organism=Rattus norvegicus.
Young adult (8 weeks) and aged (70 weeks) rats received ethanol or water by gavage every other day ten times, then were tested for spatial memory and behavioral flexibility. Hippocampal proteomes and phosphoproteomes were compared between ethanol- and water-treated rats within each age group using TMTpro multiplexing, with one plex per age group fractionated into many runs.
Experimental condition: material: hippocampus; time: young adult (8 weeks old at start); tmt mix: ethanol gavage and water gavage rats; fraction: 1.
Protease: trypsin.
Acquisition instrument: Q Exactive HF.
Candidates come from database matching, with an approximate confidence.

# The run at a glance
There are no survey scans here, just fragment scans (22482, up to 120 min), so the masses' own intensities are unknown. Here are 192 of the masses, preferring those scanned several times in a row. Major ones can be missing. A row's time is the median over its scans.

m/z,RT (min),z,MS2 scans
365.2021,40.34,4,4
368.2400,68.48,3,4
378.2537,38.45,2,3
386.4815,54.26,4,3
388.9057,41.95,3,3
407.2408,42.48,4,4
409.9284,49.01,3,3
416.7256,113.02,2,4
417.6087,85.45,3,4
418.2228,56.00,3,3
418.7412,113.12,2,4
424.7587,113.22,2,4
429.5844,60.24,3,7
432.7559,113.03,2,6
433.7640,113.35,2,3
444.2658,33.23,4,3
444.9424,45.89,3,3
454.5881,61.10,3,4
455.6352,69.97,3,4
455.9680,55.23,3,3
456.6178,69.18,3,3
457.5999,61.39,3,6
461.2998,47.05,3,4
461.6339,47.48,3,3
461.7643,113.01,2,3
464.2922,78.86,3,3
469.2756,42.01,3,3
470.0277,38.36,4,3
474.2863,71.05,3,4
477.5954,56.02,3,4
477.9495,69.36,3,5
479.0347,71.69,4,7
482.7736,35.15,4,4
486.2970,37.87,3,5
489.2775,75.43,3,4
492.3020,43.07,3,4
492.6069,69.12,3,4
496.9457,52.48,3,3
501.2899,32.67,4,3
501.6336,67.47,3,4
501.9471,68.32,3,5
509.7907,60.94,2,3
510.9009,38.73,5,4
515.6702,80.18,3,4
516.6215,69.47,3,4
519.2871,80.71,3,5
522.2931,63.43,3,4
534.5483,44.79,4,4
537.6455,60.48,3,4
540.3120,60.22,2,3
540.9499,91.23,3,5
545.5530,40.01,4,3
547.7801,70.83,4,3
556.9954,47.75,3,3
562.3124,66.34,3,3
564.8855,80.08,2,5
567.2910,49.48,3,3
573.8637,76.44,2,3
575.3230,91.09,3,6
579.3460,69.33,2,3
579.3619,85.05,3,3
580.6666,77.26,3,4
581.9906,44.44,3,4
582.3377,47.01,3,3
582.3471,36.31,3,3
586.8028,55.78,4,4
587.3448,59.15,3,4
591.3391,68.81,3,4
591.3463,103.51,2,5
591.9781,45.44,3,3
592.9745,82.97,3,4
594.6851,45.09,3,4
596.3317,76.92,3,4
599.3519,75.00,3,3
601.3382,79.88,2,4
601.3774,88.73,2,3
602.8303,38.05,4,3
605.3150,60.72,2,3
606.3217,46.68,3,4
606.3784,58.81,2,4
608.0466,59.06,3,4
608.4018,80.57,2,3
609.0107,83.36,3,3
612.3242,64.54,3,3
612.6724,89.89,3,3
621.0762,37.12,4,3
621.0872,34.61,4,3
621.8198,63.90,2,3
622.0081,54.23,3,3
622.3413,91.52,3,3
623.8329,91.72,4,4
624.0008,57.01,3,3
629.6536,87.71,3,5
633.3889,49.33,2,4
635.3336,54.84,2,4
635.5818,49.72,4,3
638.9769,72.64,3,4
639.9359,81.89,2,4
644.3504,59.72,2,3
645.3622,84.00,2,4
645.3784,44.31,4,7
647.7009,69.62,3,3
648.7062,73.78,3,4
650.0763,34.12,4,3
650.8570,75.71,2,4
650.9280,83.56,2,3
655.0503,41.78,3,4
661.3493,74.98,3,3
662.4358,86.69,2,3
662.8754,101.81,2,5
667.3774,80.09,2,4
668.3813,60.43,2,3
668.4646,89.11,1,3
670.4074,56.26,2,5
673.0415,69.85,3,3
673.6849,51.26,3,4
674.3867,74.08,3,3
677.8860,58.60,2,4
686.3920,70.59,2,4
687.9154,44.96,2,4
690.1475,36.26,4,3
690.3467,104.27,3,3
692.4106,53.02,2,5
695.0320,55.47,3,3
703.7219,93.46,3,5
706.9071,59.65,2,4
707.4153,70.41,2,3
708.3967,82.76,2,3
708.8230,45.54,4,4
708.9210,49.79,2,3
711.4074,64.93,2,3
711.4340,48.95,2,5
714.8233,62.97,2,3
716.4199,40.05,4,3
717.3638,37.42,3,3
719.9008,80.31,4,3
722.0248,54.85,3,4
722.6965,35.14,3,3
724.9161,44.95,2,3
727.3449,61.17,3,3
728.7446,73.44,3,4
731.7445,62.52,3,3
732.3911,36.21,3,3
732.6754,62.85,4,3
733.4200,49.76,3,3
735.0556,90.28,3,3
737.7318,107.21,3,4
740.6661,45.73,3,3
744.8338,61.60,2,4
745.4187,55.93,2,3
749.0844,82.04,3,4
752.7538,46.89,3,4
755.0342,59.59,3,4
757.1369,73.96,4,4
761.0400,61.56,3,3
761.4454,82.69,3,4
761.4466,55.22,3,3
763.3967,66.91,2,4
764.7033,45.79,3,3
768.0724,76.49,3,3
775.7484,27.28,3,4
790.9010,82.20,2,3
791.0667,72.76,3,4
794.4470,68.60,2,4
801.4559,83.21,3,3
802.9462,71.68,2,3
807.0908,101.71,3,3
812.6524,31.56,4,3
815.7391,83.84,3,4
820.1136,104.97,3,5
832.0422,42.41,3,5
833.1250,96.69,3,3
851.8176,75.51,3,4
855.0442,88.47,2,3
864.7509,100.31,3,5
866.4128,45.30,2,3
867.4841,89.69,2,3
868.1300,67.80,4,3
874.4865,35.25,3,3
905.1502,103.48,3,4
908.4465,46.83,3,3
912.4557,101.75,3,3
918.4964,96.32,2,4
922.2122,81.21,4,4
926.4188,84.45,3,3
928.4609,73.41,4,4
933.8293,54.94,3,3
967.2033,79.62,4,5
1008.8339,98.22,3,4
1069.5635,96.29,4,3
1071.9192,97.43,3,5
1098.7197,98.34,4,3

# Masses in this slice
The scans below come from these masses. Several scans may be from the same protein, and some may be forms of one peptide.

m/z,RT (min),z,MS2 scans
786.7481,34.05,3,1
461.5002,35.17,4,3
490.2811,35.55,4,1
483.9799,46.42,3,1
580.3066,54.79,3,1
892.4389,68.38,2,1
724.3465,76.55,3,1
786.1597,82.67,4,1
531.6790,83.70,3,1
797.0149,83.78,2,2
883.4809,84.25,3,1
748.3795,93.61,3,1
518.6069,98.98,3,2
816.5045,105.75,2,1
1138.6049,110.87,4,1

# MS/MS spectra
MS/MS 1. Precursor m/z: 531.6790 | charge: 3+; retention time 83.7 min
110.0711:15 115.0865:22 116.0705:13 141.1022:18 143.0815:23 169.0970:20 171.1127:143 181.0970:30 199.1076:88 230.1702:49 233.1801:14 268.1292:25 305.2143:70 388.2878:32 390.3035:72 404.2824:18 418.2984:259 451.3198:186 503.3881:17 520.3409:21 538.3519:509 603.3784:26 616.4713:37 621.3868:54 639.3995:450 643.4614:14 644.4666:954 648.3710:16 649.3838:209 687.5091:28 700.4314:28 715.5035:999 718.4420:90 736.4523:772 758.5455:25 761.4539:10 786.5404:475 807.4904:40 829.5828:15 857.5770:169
Possible identities:
1. [TMTpro]-ILLAAAPTSK[TMTpro] - 0.99
Fragment assignments:
- int. AA-CO, 115.09
- int. AP-CO, 141.10
- int. AA, 143.08
- int. AP, 169.10
- int. PT-CO, 171.11
- int. PT-H2O, 181.10
- int. PT, 199.11
- intact tag, 305.21
- a1, 390.30
- b1, 418.30
- y1, 451.32
- a2, 503.39
- y2-H2O, 520.34
- y2, 538.35
- a3, 616.47
- y3-H2O, 621.39
- y3, 639.40
- b3, 644.47
- a4, 687.51
- b4, 715.50
- y4-H2O, 718.44
- y4, 736.45
- a5, 758.55
- b5, 786.54
- y5, 807.49
- a6, 829.58
- b6, 857.58

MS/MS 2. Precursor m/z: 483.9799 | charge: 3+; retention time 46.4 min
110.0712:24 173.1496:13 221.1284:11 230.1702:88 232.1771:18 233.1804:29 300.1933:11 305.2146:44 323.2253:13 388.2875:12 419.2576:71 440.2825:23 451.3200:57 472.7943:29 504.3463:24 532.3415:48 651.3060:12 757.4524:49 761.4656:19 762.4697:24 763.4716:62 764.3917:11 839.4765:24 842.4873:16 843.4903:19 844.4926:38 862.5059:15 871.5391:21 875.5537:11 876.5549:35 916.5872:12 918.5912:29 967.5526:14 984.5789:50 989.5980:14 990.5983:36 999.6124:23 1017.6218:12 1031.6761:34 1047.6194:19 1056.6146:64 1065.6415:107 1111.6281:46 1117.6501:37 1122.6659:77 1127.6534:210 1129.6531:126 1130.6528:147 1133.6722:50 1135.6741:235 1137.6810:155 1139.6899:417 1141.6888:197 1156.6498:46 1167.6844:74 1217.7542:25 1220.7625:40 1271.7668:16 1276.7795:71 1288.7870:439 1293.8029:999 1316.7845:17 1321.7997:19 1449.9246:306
Possible identities: no confident match

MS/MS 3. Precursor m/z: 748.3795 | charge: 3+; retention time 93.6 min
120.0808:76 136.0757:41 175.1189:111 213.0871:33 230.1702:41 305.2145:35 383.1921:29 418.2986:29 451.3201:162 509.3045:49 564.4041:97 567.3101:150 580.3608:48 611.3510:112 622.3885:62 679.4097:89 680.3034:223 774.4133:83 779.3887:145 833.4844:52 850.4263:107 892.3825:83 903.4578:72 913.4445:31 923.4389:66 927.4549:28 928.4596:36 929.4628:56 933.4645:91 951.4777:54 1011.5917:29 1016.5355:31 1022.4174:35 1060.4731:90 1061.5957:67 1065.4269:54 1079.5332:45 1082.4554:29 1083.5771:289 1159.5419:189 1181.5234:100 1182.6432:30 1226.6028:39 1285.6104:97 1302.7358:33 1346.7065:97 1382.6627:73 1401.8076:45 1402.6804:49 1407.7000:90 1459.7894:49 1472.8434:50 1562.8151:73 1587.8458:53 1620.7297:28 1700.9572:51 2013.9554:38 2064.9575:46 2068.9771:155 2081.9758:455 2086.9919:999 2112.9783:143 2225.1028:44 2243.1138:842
Possible identities:
1. [TMTpro]-FDPDATQFIEYC[Carbamidomethyl]K[TMTpro] with an M+1 precursor - 0.90
Fragment assignments:
- Imm-F, 120.08
- Imm-Y, 136.08
- intact tag, 305.21
- y1, 451.32
- b2, 567.31
- y2, 611.35
- y3, 774.41
- b4, 779.39
- b5, 850.43
- y4, 903.46
- b6-H2O, 933.46
- b6, 951.48
- y5, 1016.54
- b7, 1079.53
- b8, 1226.60

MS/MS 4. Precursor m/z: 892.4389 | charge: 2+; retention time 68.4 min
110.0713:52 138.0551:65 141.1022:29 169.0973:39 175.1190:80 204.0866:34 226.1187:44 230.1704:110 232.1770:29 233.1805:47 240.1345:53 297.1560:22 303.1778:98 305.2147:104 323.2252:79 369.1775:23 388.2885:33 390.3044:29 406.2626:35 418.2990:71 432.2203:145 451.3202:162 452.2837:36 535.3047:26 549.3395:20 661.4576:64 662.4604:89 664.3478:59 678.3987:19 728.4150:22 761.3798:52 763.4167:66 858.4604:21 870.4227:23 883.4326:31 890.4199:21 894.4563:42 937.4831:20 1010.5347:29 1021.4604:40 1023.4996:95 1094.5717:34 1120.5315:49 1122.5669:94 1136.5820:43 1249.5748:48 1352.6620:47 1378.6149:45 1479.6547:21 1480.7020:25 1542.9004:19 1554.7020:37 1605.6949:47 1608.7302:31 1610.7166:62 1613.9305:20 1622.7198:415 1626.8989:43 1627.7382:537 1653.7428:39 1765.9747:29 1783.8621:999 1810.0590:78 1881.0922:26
Possible identities:
1. [TMTpro]-TEEVMELTDEQR - 0.99
Fragment assignments:
- y1, 175.12
- y2, 303.18
- intact tag, 305.21
- b1, 406.26
- y3, 432.22
- b2, 535.30
- b3, 664.35
- y6, 761.38
- b4, 763.42
- p-H2O++, 883.43
- y7, 890.42
- b5, 894.46
- y8, 1021.46
- b6, 1023.50
- y9, 1120.53
- b7, 1136.58
- y10, 1249.57
- b9, 1352.66
- y11, 1378.61
- p, 1783.86

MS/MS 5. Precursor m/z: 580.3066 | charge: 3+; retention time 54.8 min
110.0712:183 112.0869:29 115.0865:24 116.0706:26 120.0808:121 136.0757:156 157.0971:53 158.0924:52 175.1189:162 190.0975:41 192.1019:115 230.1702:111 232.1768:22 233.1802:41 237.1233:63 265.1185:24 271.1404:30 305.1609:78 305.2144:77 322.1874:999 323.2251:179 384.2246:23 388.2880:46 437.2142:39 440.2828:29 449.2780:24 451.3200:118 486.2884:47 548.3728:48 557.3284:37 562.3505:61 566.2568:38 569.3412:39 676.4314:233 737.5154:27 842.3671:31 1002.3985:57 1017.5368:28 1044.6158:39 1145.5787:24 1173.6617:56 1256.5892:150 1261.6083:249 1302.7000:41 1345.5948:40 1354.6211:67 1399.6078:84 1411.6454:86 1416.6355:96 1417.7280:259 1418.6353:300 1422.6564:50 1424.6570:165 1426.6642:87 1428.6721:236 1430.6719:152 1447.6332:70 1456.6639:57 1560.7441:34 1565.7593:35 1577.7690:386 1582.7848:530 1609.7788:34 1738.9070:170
Possible identities:
1. [TMTpro]-K[TMTpro]C[Carbamidomethyl]FEEDFR - 0.99
Fragment assignments:
- Imm-R-NH3, 112.09
- Imm-F, 120.08
- y1-NH3, 158.09
- y1, 175.12
- y2-NH3, 305.16
- intact tag, 305.21
- y2, 322.19
- y3, 437.21
- b2++, 449.28
- y4, 566.26
- b1, 737.52
- y6, 842.37
- y7, 1002.40
- b3, 1044.62
- b4, 1173.66
- b5, 1302.70
- b6, 1417.73
- p, 1738.91

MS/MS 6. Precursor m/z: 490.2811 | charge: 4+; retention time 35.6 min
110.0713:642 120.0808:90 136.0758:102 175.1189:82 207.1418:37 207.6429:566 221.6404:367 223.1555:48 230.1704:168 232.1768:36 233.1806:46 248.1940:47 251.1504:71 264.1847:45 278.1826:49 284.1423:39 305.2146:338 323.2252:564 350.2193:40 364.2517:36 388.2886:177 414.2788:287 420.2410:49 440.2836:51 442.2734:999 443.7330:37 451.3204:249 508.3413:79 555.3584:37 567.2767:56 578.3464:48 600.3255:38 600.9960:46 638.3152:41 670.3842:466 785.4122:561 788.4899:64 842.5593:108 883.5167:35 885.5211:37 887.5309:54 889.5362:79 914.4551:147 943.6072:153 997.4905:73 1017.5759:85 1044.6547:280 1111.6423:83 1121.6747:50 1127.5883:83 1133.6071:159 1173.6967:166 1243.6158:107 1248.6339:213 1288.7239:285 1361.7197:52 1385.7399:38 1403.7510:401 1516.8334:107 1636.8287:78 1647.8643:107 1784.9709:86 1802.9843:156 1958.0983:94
Possible identities: no peptide assigned

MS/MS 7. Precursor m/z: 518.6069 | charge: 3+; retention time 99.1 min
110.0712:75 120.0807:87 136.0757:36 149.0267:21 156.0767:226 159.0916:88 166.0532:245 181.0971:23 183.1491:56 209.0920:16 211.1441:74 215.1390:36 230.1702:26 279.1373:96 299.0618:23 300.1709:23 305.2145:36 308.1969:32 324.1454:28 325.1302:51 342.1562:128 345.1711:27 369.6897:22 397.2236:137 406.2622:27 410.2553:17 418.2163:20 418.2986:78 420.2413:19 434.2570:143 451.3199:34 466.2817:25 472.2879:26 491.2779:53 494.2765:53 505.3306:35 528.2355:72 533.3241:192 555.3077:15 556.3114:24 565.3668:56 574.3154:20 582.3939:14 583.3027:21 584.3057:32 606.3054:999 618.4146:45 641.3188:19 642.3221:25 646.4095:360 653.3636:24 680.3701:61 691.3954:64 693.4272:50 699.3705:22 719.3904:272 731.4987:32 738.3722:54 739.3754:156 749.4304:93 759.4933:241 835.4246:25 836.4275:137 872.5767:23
Possible identities:
1. [TMTpro]-EGDLPPLWWH - 0.99
Fragment assignments:
- Imm-H, 110.07
- y1, 156.08
- Imm-W, 159.09
- int. LP-CO, 183.15
- int. LP, 211.14
- int. LW, 300.17
- intact tag, 305.21
- int. LPP, 308.20
- y2-H2O, 324.15
- y2, 342.16
- y5++, 369.69
- int. PLW, 397.22
- a1, 406.26
- y6++, 418.22
- b1, 434.26
- b2, 491.28
- int. PPLW, 494.28
- y3, 528.24
- int. PLWW, 583.30
- b3, 606.31
- y4, 641.32
- a4, 691.40
- b4, 719.39
- y5, 738.37
- y6, 835.42

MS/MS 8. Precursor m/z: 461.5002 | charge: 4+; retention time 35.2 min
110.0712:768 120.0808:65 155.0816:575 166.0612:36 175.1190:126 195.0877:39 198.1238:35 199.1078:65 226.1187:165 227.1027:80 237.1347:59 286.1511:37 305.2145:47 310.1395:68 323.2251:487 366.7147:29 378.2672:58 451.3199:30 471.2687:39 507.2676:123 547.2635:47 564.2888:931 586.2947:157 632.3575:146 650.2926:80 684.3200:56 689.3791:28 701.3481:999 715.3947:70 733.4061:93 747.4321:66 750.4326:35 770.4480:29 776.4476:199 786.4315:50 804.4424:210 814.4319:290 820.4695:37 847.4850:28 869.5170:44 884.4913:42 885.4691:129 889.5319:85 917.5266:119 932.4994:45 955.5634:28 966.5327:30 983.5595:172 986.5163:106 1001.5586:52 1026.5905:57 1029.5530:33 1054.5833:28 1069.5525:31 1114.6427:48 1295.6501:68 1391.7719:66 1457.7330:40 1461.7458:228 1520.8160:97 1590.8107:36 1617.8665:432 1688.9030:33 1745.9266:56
Possible identities:
1. [TMTpro]-PGAPETTALHGGFQR - 0.99
Fragment assignments:
- Imm-H, 110.07
- Imm-F, 120.08
- y1, 175.12
- int. HG, 195.09
- int. PE-CO, 199.11
- int. GAP, 226.12
- int. PE, 227.10
- y2-NH3, 286.15
- intact tag, 305.21
- y4, 507.27
- y5-NH3, 547.26
- y5, 564.29
- y6-NH3, 684.32
- y6, 701.35
- y7, 814.43
- y8, 885.47
- y9, 986.52
- a8, 1001.56
- b8, 1029.55
- y10-H2O, 1069.55
- y12-H2O, 1295.65

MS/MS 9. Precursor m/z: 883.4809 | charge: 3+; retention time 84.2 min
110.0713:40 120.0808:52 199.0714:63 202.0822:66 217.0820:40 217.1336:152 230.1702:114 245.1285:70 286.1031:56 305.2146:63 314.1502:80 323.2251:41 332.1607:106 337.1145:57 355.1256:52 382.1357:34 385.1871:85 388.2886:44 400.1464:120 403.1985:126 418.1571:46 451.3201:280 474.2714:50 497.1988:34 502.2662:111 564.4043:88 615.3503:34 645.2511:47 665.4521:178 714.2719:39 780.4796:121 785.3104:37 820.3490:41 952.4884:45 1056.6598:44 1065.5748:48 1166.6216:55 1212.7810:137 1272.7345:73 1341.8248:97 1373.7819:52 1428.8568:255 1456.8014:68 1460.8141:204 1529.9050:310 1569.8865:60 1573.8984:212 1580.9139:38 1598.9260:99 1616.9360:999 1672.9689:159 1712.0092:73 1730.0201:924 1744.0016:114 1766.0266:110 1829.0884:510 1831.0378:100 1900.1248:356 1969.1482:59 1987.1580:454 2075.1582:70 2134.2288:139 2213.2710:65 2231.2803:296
Possible identities:
1. ESSNPFSAVISTSEK[TMTpro]DTIK[TMTpro] - 0.99
Fragment assignments:
- Imm-F, 120.08
- b2-H2O, 199.07
- int. SN, 202.08
- b2, 217.08
- int. PF-CO, 217.13
- int. PF, 245.13
- b3-H2O, 286.10
- intact tag, 305.21
- int. PFS-H2O, 314.15
- int. PFS, 332.16
- b4-H2O, 400.15
- int. PFSA, 403.20
- b4, 418.16
- y1, 451.32
- b5-H2O, 497.20
- int. PFSAV, 502.27
- y2, 564.40
- int. PFSAVI, 615.35
- b6-NH3, 645.25
- y3, 665.45
- y4, 780.48
- b8, 820.35
- y5, 1212.78
- y6, 1341.82
- y7, 1428.86
- y8, 1529.91
- y9-H2O, 1598.93
- y9, 1616.94
- y10-H2O, 1712.01
- y10, 1730.02
- y11, 1829.09
- y12, 1900.12
- y13-H2O, 1969.15
- y13, 1987.16
- y14, 2134.23
- y15-H2O, 2213.27
- y15, 2231.28

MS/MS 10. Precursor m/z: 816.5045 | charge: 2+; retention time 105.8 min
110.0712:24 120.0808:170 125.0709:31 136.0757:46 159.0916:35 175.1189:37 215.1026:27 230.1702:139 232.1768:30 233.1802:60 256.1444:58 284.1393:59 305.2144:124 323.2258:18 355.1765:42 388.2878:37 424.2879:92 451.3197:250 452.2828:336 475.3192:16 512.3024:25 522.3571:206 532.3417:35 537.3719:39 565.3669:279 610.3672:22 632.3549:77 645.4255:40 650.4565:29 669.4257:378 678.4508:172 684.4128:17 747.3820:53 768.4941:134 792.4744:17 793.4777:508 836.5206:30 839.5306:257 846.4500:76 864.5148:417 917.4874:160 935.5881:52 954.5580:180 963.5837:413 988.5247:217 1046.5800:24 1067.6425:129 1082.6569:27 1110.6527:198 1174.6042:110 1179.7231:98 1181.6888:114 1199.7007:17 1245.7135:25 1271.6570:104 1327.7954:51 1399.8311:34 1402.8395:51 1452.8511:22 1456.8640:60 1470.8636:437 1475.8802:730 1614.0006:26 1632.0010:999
Possible identities:
1. [TMTpro]-FLLDAVFAK[TMTpro] - 0.99
Fragment assignments:
- Imm-F, 120.08
- intact tag, 305.21
- a1, 424.29
- y1, 451.32
- b1, 452.28
- y2, 522.36
- a2, 537.37
- b2, 565.37
- a3, 650.46
- y3, 669.43
- b3, 678.45
- y4, 768.49
- b4, 793.48
- a5, 836.52
- y5, 839.53
- b5, 864.51
- a6, 935.59
- y6, 954.56
- b6, 963.58
- y7, 1067.64
- a7, 1082.66
- b7, 1110.65
- b8, 1181.69
- p, 1632.00

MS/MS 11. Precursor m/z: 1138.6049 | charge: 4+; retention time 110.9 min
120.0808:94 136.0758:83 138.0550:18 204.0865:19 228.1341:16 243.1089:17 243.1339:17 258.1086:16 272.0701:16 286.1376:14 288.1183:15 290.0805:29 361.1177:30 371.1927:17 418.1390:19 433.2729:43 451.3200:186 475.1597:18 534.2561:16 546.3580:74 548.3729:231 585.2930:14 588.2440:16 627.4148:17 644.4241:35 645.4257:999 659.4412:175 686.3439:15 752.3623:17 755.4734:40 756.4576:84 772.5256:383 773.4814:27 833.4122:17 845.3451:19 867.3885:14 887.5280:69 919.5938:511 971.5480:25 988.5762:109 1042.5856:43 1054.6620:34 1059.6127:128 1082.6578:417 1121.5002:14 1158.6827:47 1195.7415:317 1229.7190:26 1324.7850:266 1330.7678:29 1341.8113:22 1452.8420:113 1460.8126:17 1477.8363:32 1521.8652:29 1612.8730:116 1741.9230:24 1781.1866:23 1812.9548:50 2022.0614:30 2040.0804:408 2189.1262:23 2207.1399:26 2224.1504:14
Possible identities:
1. [TMTpro]-QLLLFYLEQC[Carbamidomethyl]EANLTTLTDAVDAFFTAVATNQPPK[TMTpro] - 0.99
Fragment assignments:
- Imm-F, 120.08
- Imm-Y, 136.08
- int. NL, 228.13
- int. NQ, 243.11
- int. LE, 243.13
- int. EQ, 258.11
- int. C[Carbamidomethyl]E-H2O, 272.07
- int. DAV, 286.14
- int. TDA, 288.12
- int. C[Carbamidomethyl]E, 290.08
- int. C[Carbamidomethyl]EA, 361.12
- int. LEQ, 371.19
- int. EQC[Carbamidomethyl], 418.14
- b1, 433.27
- y1, 451.32
- int. C[Carbamidomethyl]EAN, 475.16
- int. YLEQ, 534.26
- b2, 546.36
- y2, 548.37
- y3-H2O, 627.41
- y3, 645.43
- b3, 659.44
- y4-H2O, 755.47
- y4-NH3, 756.46
- b4, 772.53
- y4, 773.48
- y5, 887.53
- b5, 919.59
- y6-NH3, 971.55
- y6, 988.58
- y7-NH3, 1042.59
- a6, 1054.66
- y7, 1059.61
- b6, 1082.66
- y8, 1158.68
- b7, 1195.74
- y9, 1229.72
- b8, 1324.79
- y10, 1330.77
- b9, 1452.84
- y11-NH3, 1460.81
- y11, 1477.84
- b10, 1612.87
- b11, 1741.92
- b12, 1812.95
- b14-H2O, 2022.06
- b14, 2040.08
- b16-H2O, 2224.15

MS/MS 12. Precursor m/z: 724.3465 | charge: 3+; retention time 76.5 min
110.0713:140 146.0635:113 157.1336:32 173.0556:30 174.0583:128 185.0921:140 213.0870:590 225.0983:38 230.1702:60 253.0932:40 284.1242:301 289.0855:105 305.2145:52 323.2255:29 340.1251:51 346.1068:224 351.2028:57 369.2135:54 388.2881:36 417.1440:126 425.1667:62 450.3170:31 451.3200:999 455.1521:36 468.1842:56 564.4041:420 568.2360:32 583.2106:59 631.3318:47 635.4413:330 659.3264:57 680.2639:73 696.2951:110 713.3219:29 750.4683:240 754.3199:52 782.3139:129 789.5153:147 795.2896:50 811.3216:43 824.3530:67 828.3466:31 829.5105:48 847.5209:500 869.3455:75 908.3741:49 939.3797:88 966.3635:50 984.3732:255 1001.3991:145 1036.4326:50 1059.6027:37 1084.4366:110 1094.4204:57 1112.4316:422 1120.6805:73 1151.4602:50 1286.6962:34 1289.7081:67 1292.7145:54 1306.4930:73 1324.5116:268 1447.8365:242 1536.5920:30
Possible identities: unassigned

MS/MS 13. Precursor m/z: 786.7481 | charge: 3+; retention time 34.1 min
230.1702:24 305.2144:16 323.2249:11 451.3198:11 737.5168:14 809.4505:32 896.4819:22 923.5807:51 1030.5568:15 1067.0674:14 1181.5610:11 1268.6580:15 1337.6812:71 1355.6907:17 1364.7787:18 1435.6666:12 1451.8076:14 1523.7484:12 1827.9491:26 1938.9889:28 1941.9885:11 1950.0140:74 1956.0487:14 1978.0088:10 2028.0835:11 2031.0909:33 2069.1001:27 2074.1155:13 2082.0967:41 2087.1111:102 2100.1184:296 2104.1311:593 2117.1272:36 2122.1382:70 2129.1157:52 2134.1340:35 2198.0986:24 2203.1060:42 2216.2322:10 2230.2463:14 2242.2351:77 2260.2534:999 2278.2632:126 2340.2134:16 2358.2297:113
Possible identities:
1. [TMTpro]-K[TMTpro]ADS[Phospho]RSESPTC[Carbamidomethyl]K[TMTpro] - 0.70
2. [TMTpro]-K[TMTpro]ADSRS[Phospho]ESPTC[Carbamidomethyl]K[TMTpro] - 0.20
Fragment assignments for the leading candidate:
- intact tag, 305.21
- y1, 451.32
- b1, 737.52
- y4, 809.45
- y5, 896.48
- b3, 923.58
- y8, 1268.66
- y9-H3PO4, 1337.68
- b7-H3PO4, 1364.78
- y9, 1435.67
- b8-H3PO4, 1451.81
- y11-H3PO4, 1523.75
- p, 2358.23

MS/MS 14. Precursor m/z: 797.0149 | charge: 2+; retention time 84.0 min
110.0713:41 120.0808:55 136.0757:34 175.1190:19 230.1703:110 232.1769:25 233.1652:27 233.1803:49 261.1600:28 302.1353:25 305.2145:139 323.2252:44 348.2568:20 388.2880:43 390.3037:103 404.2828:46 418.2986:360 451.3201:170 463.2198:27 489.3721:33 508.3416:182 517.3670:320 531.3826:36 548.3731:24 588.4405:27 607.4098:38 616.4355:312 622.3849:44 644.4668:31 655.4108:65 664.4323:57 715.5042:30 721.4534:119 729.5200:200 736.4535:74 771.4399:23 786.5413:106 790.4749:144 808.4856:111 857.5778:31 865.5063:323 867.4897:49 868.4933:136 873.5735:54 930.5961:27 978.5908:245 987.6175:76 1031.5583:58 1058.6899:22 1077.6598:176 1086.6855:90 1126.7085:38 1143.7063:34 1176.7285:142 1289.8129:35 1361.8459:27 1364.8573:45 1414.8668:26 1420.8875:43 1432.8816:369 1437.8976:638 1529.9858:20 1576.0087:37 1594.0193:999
The same neutral mass as scan 1, at another charge and at about the same time. The peaks in common include scan 1's b1, b3, b4, b5, b6, y1 and y4.
Possible identities:
1. [TMTpro]-ILLAAAPTSK[TMTpro] - 0.99
Fragment assignments:
- intact tag, 305.21
- a1, 390.30
- b1, 418.30
- y1, 451.32
- b2, 531.38
- b3, 644.47
- b4, 715.50
- y4, 736.45
- b5, 786.54
- b6, 857.58

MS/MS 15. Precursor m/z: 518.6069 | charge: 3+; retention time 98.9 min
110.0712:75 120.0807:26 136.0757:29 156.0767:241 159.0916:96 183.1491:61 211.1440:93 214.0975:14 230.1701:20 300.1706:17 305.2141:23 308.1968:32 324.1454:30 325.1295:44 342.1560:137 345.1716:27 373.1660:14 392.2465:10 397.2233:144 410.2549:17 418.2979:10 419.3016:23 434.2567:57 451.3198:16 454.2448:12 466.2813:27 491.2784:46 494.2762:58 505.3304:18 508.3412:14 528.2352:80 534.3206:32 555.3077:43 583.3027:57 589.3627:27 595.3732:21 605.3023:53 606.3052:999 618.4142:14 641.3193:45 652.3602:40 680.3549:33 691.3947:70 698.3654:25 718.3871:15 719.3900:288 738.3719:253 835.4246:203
The same precursor as scan 7 and at about the same time. Recurring here: that scan's b3, b4, y1, y2, y3, y4, y5 and y6.
Possible identities:
1. [TMTpro]-EGDLPPLWWH - 0.99
Fragment assignments:
- Imm-H, 110.07
- y1, 156.08
- Imm-W, 159.09
- int. LP-CO, 183.15
- int. LP, 211.14
- int. LW, 300.17
- intact tag, 305.21
- int. LPP, 308.20
- y2-H2O, 324.15
- y2, 342.16
- int. WW-CO, 345.17
- int. WW, 373.17
- int. PLW, 397.22
- b1, 434.26
- b2, 491.28
- int. PPLW, 494.28
- y3, 528.24
- int. PLWW, 583.30
- b3, 606.31
- y4, 641.32
- int. PPLWW, 680.35
- a4, 691.39
- b4, 719.39
- y5, 738.37
- y6, 835.42

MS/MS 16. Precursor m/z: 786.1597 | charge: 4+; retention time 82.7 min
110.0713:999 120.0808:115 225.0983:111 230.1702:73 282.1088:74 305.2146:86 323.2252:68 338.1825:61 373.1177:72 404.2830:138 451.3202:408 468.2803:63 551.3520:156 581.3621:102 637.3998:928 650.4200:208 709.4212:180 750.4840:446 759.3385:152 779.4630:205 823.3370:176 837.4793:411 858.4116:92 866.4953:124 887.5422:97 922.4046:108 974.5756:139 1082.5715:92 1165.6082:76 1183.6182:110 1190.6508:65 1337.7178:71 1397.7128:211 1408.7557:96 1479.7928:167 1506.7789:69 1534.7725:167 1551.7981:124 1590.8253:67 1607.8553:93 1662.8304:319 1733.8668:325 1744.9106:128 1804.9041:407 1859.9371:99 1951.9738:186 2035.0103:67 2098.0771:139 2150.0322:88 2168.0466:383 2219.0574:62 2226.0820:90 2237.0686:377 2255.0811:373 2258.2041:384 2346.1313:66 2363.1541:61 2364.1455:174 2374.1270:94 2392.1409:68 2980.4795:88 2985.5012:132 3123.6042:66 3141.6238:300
Possible identities:
1. [TMTpro]-VFVESSETVDHQAAFTDSHLWK[TMTpro] - 0.99
Fragment assignments:
- Imm-H, 110.07
- Imm-F, 120.08
- int. SH, 225.10
- intact tag, 305.21
- int. SHL, 338.18
- b1, 404.28
- y1, 451.32
- b2, 551.35
- y2, 637.40
- b3, 650.42
- y3, 750.48
- b4, 779.46
- b5, 866.50
- y4, 887.54
- y5, 974.58
- b7, 1082.57
- b8-H2O, 1165.61
- b8, 1183.62
- y7, 1190.65
- y8, 1337.72
- b10, 1397.71
- y9, 1408.76
- y10, 1479.79
- a11, 1506.78
- b11, 1534.77
- y11-NH3, 1590.83
- y11, 1607.86
- b12, 1662.83
- b13, 1733.87
- y12, 1744.91
- b14, 1804.90
- y13, 1859.94
- b15, 1951.97
- b16-H2O, 2035.01
- b17-H2O, 2150.03
- b17, 2168.05
- b18-H2O, 2237.07
- b18, 2255.08
- y18-NH3, 2346.13
- y18, 2363.15
- a19, 2364.15
- b19-H2O, 2374.13
- b19, 2392.14
- p, 3141.62

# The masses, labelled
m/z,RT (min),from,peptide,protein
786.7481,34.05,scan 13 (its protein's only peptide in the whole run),[TMTpro]-K[TMTpro]ADS[Phospho]RSESPTC[Carbamidomethyl]K[TMTpro] (site uncertain),Fxyd7 (rests on one peptide)
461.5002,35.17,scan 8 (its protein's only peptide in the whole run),[TMTpro]-PGAPETTALHGGFQR,Atg9a (rests on one peptide)
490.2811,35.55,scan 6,not assigned,-
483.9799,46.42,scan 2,not assigned,-
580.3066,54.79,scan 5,[TMTpro]-K[TMTpro]C[Carbamidomethyl]FEEDFR,Strip1
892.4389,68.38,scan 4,[TMTpro]-TEEVMELTDEQR,Usp47
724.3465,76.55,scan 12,not assigned,-
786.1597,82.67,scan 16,[TMTpro]-VFVESSETVDHQAAFTDSHLWK[TMTpro],Usp47
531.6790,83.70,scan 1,[TMTpro]-ILLAAAPTSK[TMTpro],Strip1
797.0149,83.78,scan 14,[TMTpro]-ILLAAAPTSK[TMTpro],Strip1
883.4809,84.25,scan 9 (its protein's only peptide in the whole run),ESSNPFSAVISTSEK[TMTpro]DTIK[TMTpro],Inpp1 (rests on one peptide)
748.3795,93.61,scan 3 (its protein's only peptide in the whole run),[TMTpro]-FDPDATQFIEYC[Carbamidomethyl]K[TMTpro] with an M+1 precursor,Scn8a (rests on one peptide)
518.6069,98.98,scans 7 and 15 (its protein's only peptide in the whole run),[TMTpro]-EGDLPPLWWH,Ndufb9 (rests on one peptide)
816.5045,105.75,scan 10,[TMTpro]-FLLDAVFAK[TMTpro],Usp47
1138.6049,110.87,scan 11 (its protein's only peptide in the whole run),[TMTpro]-QLLLFYLEQC[Carbamidomethyl]EANLTTLTDAVDAFFTAVATNQPPK[TMTpro],Bcar1 (rests on one peptide)

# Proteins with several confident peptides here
- Scans 1, 5 and 14: 2 peptides of Striatin-interacting protein 1 (Strip1, G3V8E2). These scans cover residues 154-161 and 582-591 of its 892 residues.
- Scans 4, 10 and 16: 3 peptides of Ubiquitin carboxyl-terminal hydrolase 47 (Usp47, A0A8I6A571). These scans cover residues 812-833, 1160-1168 and 1341-1352 of its 1395 residues.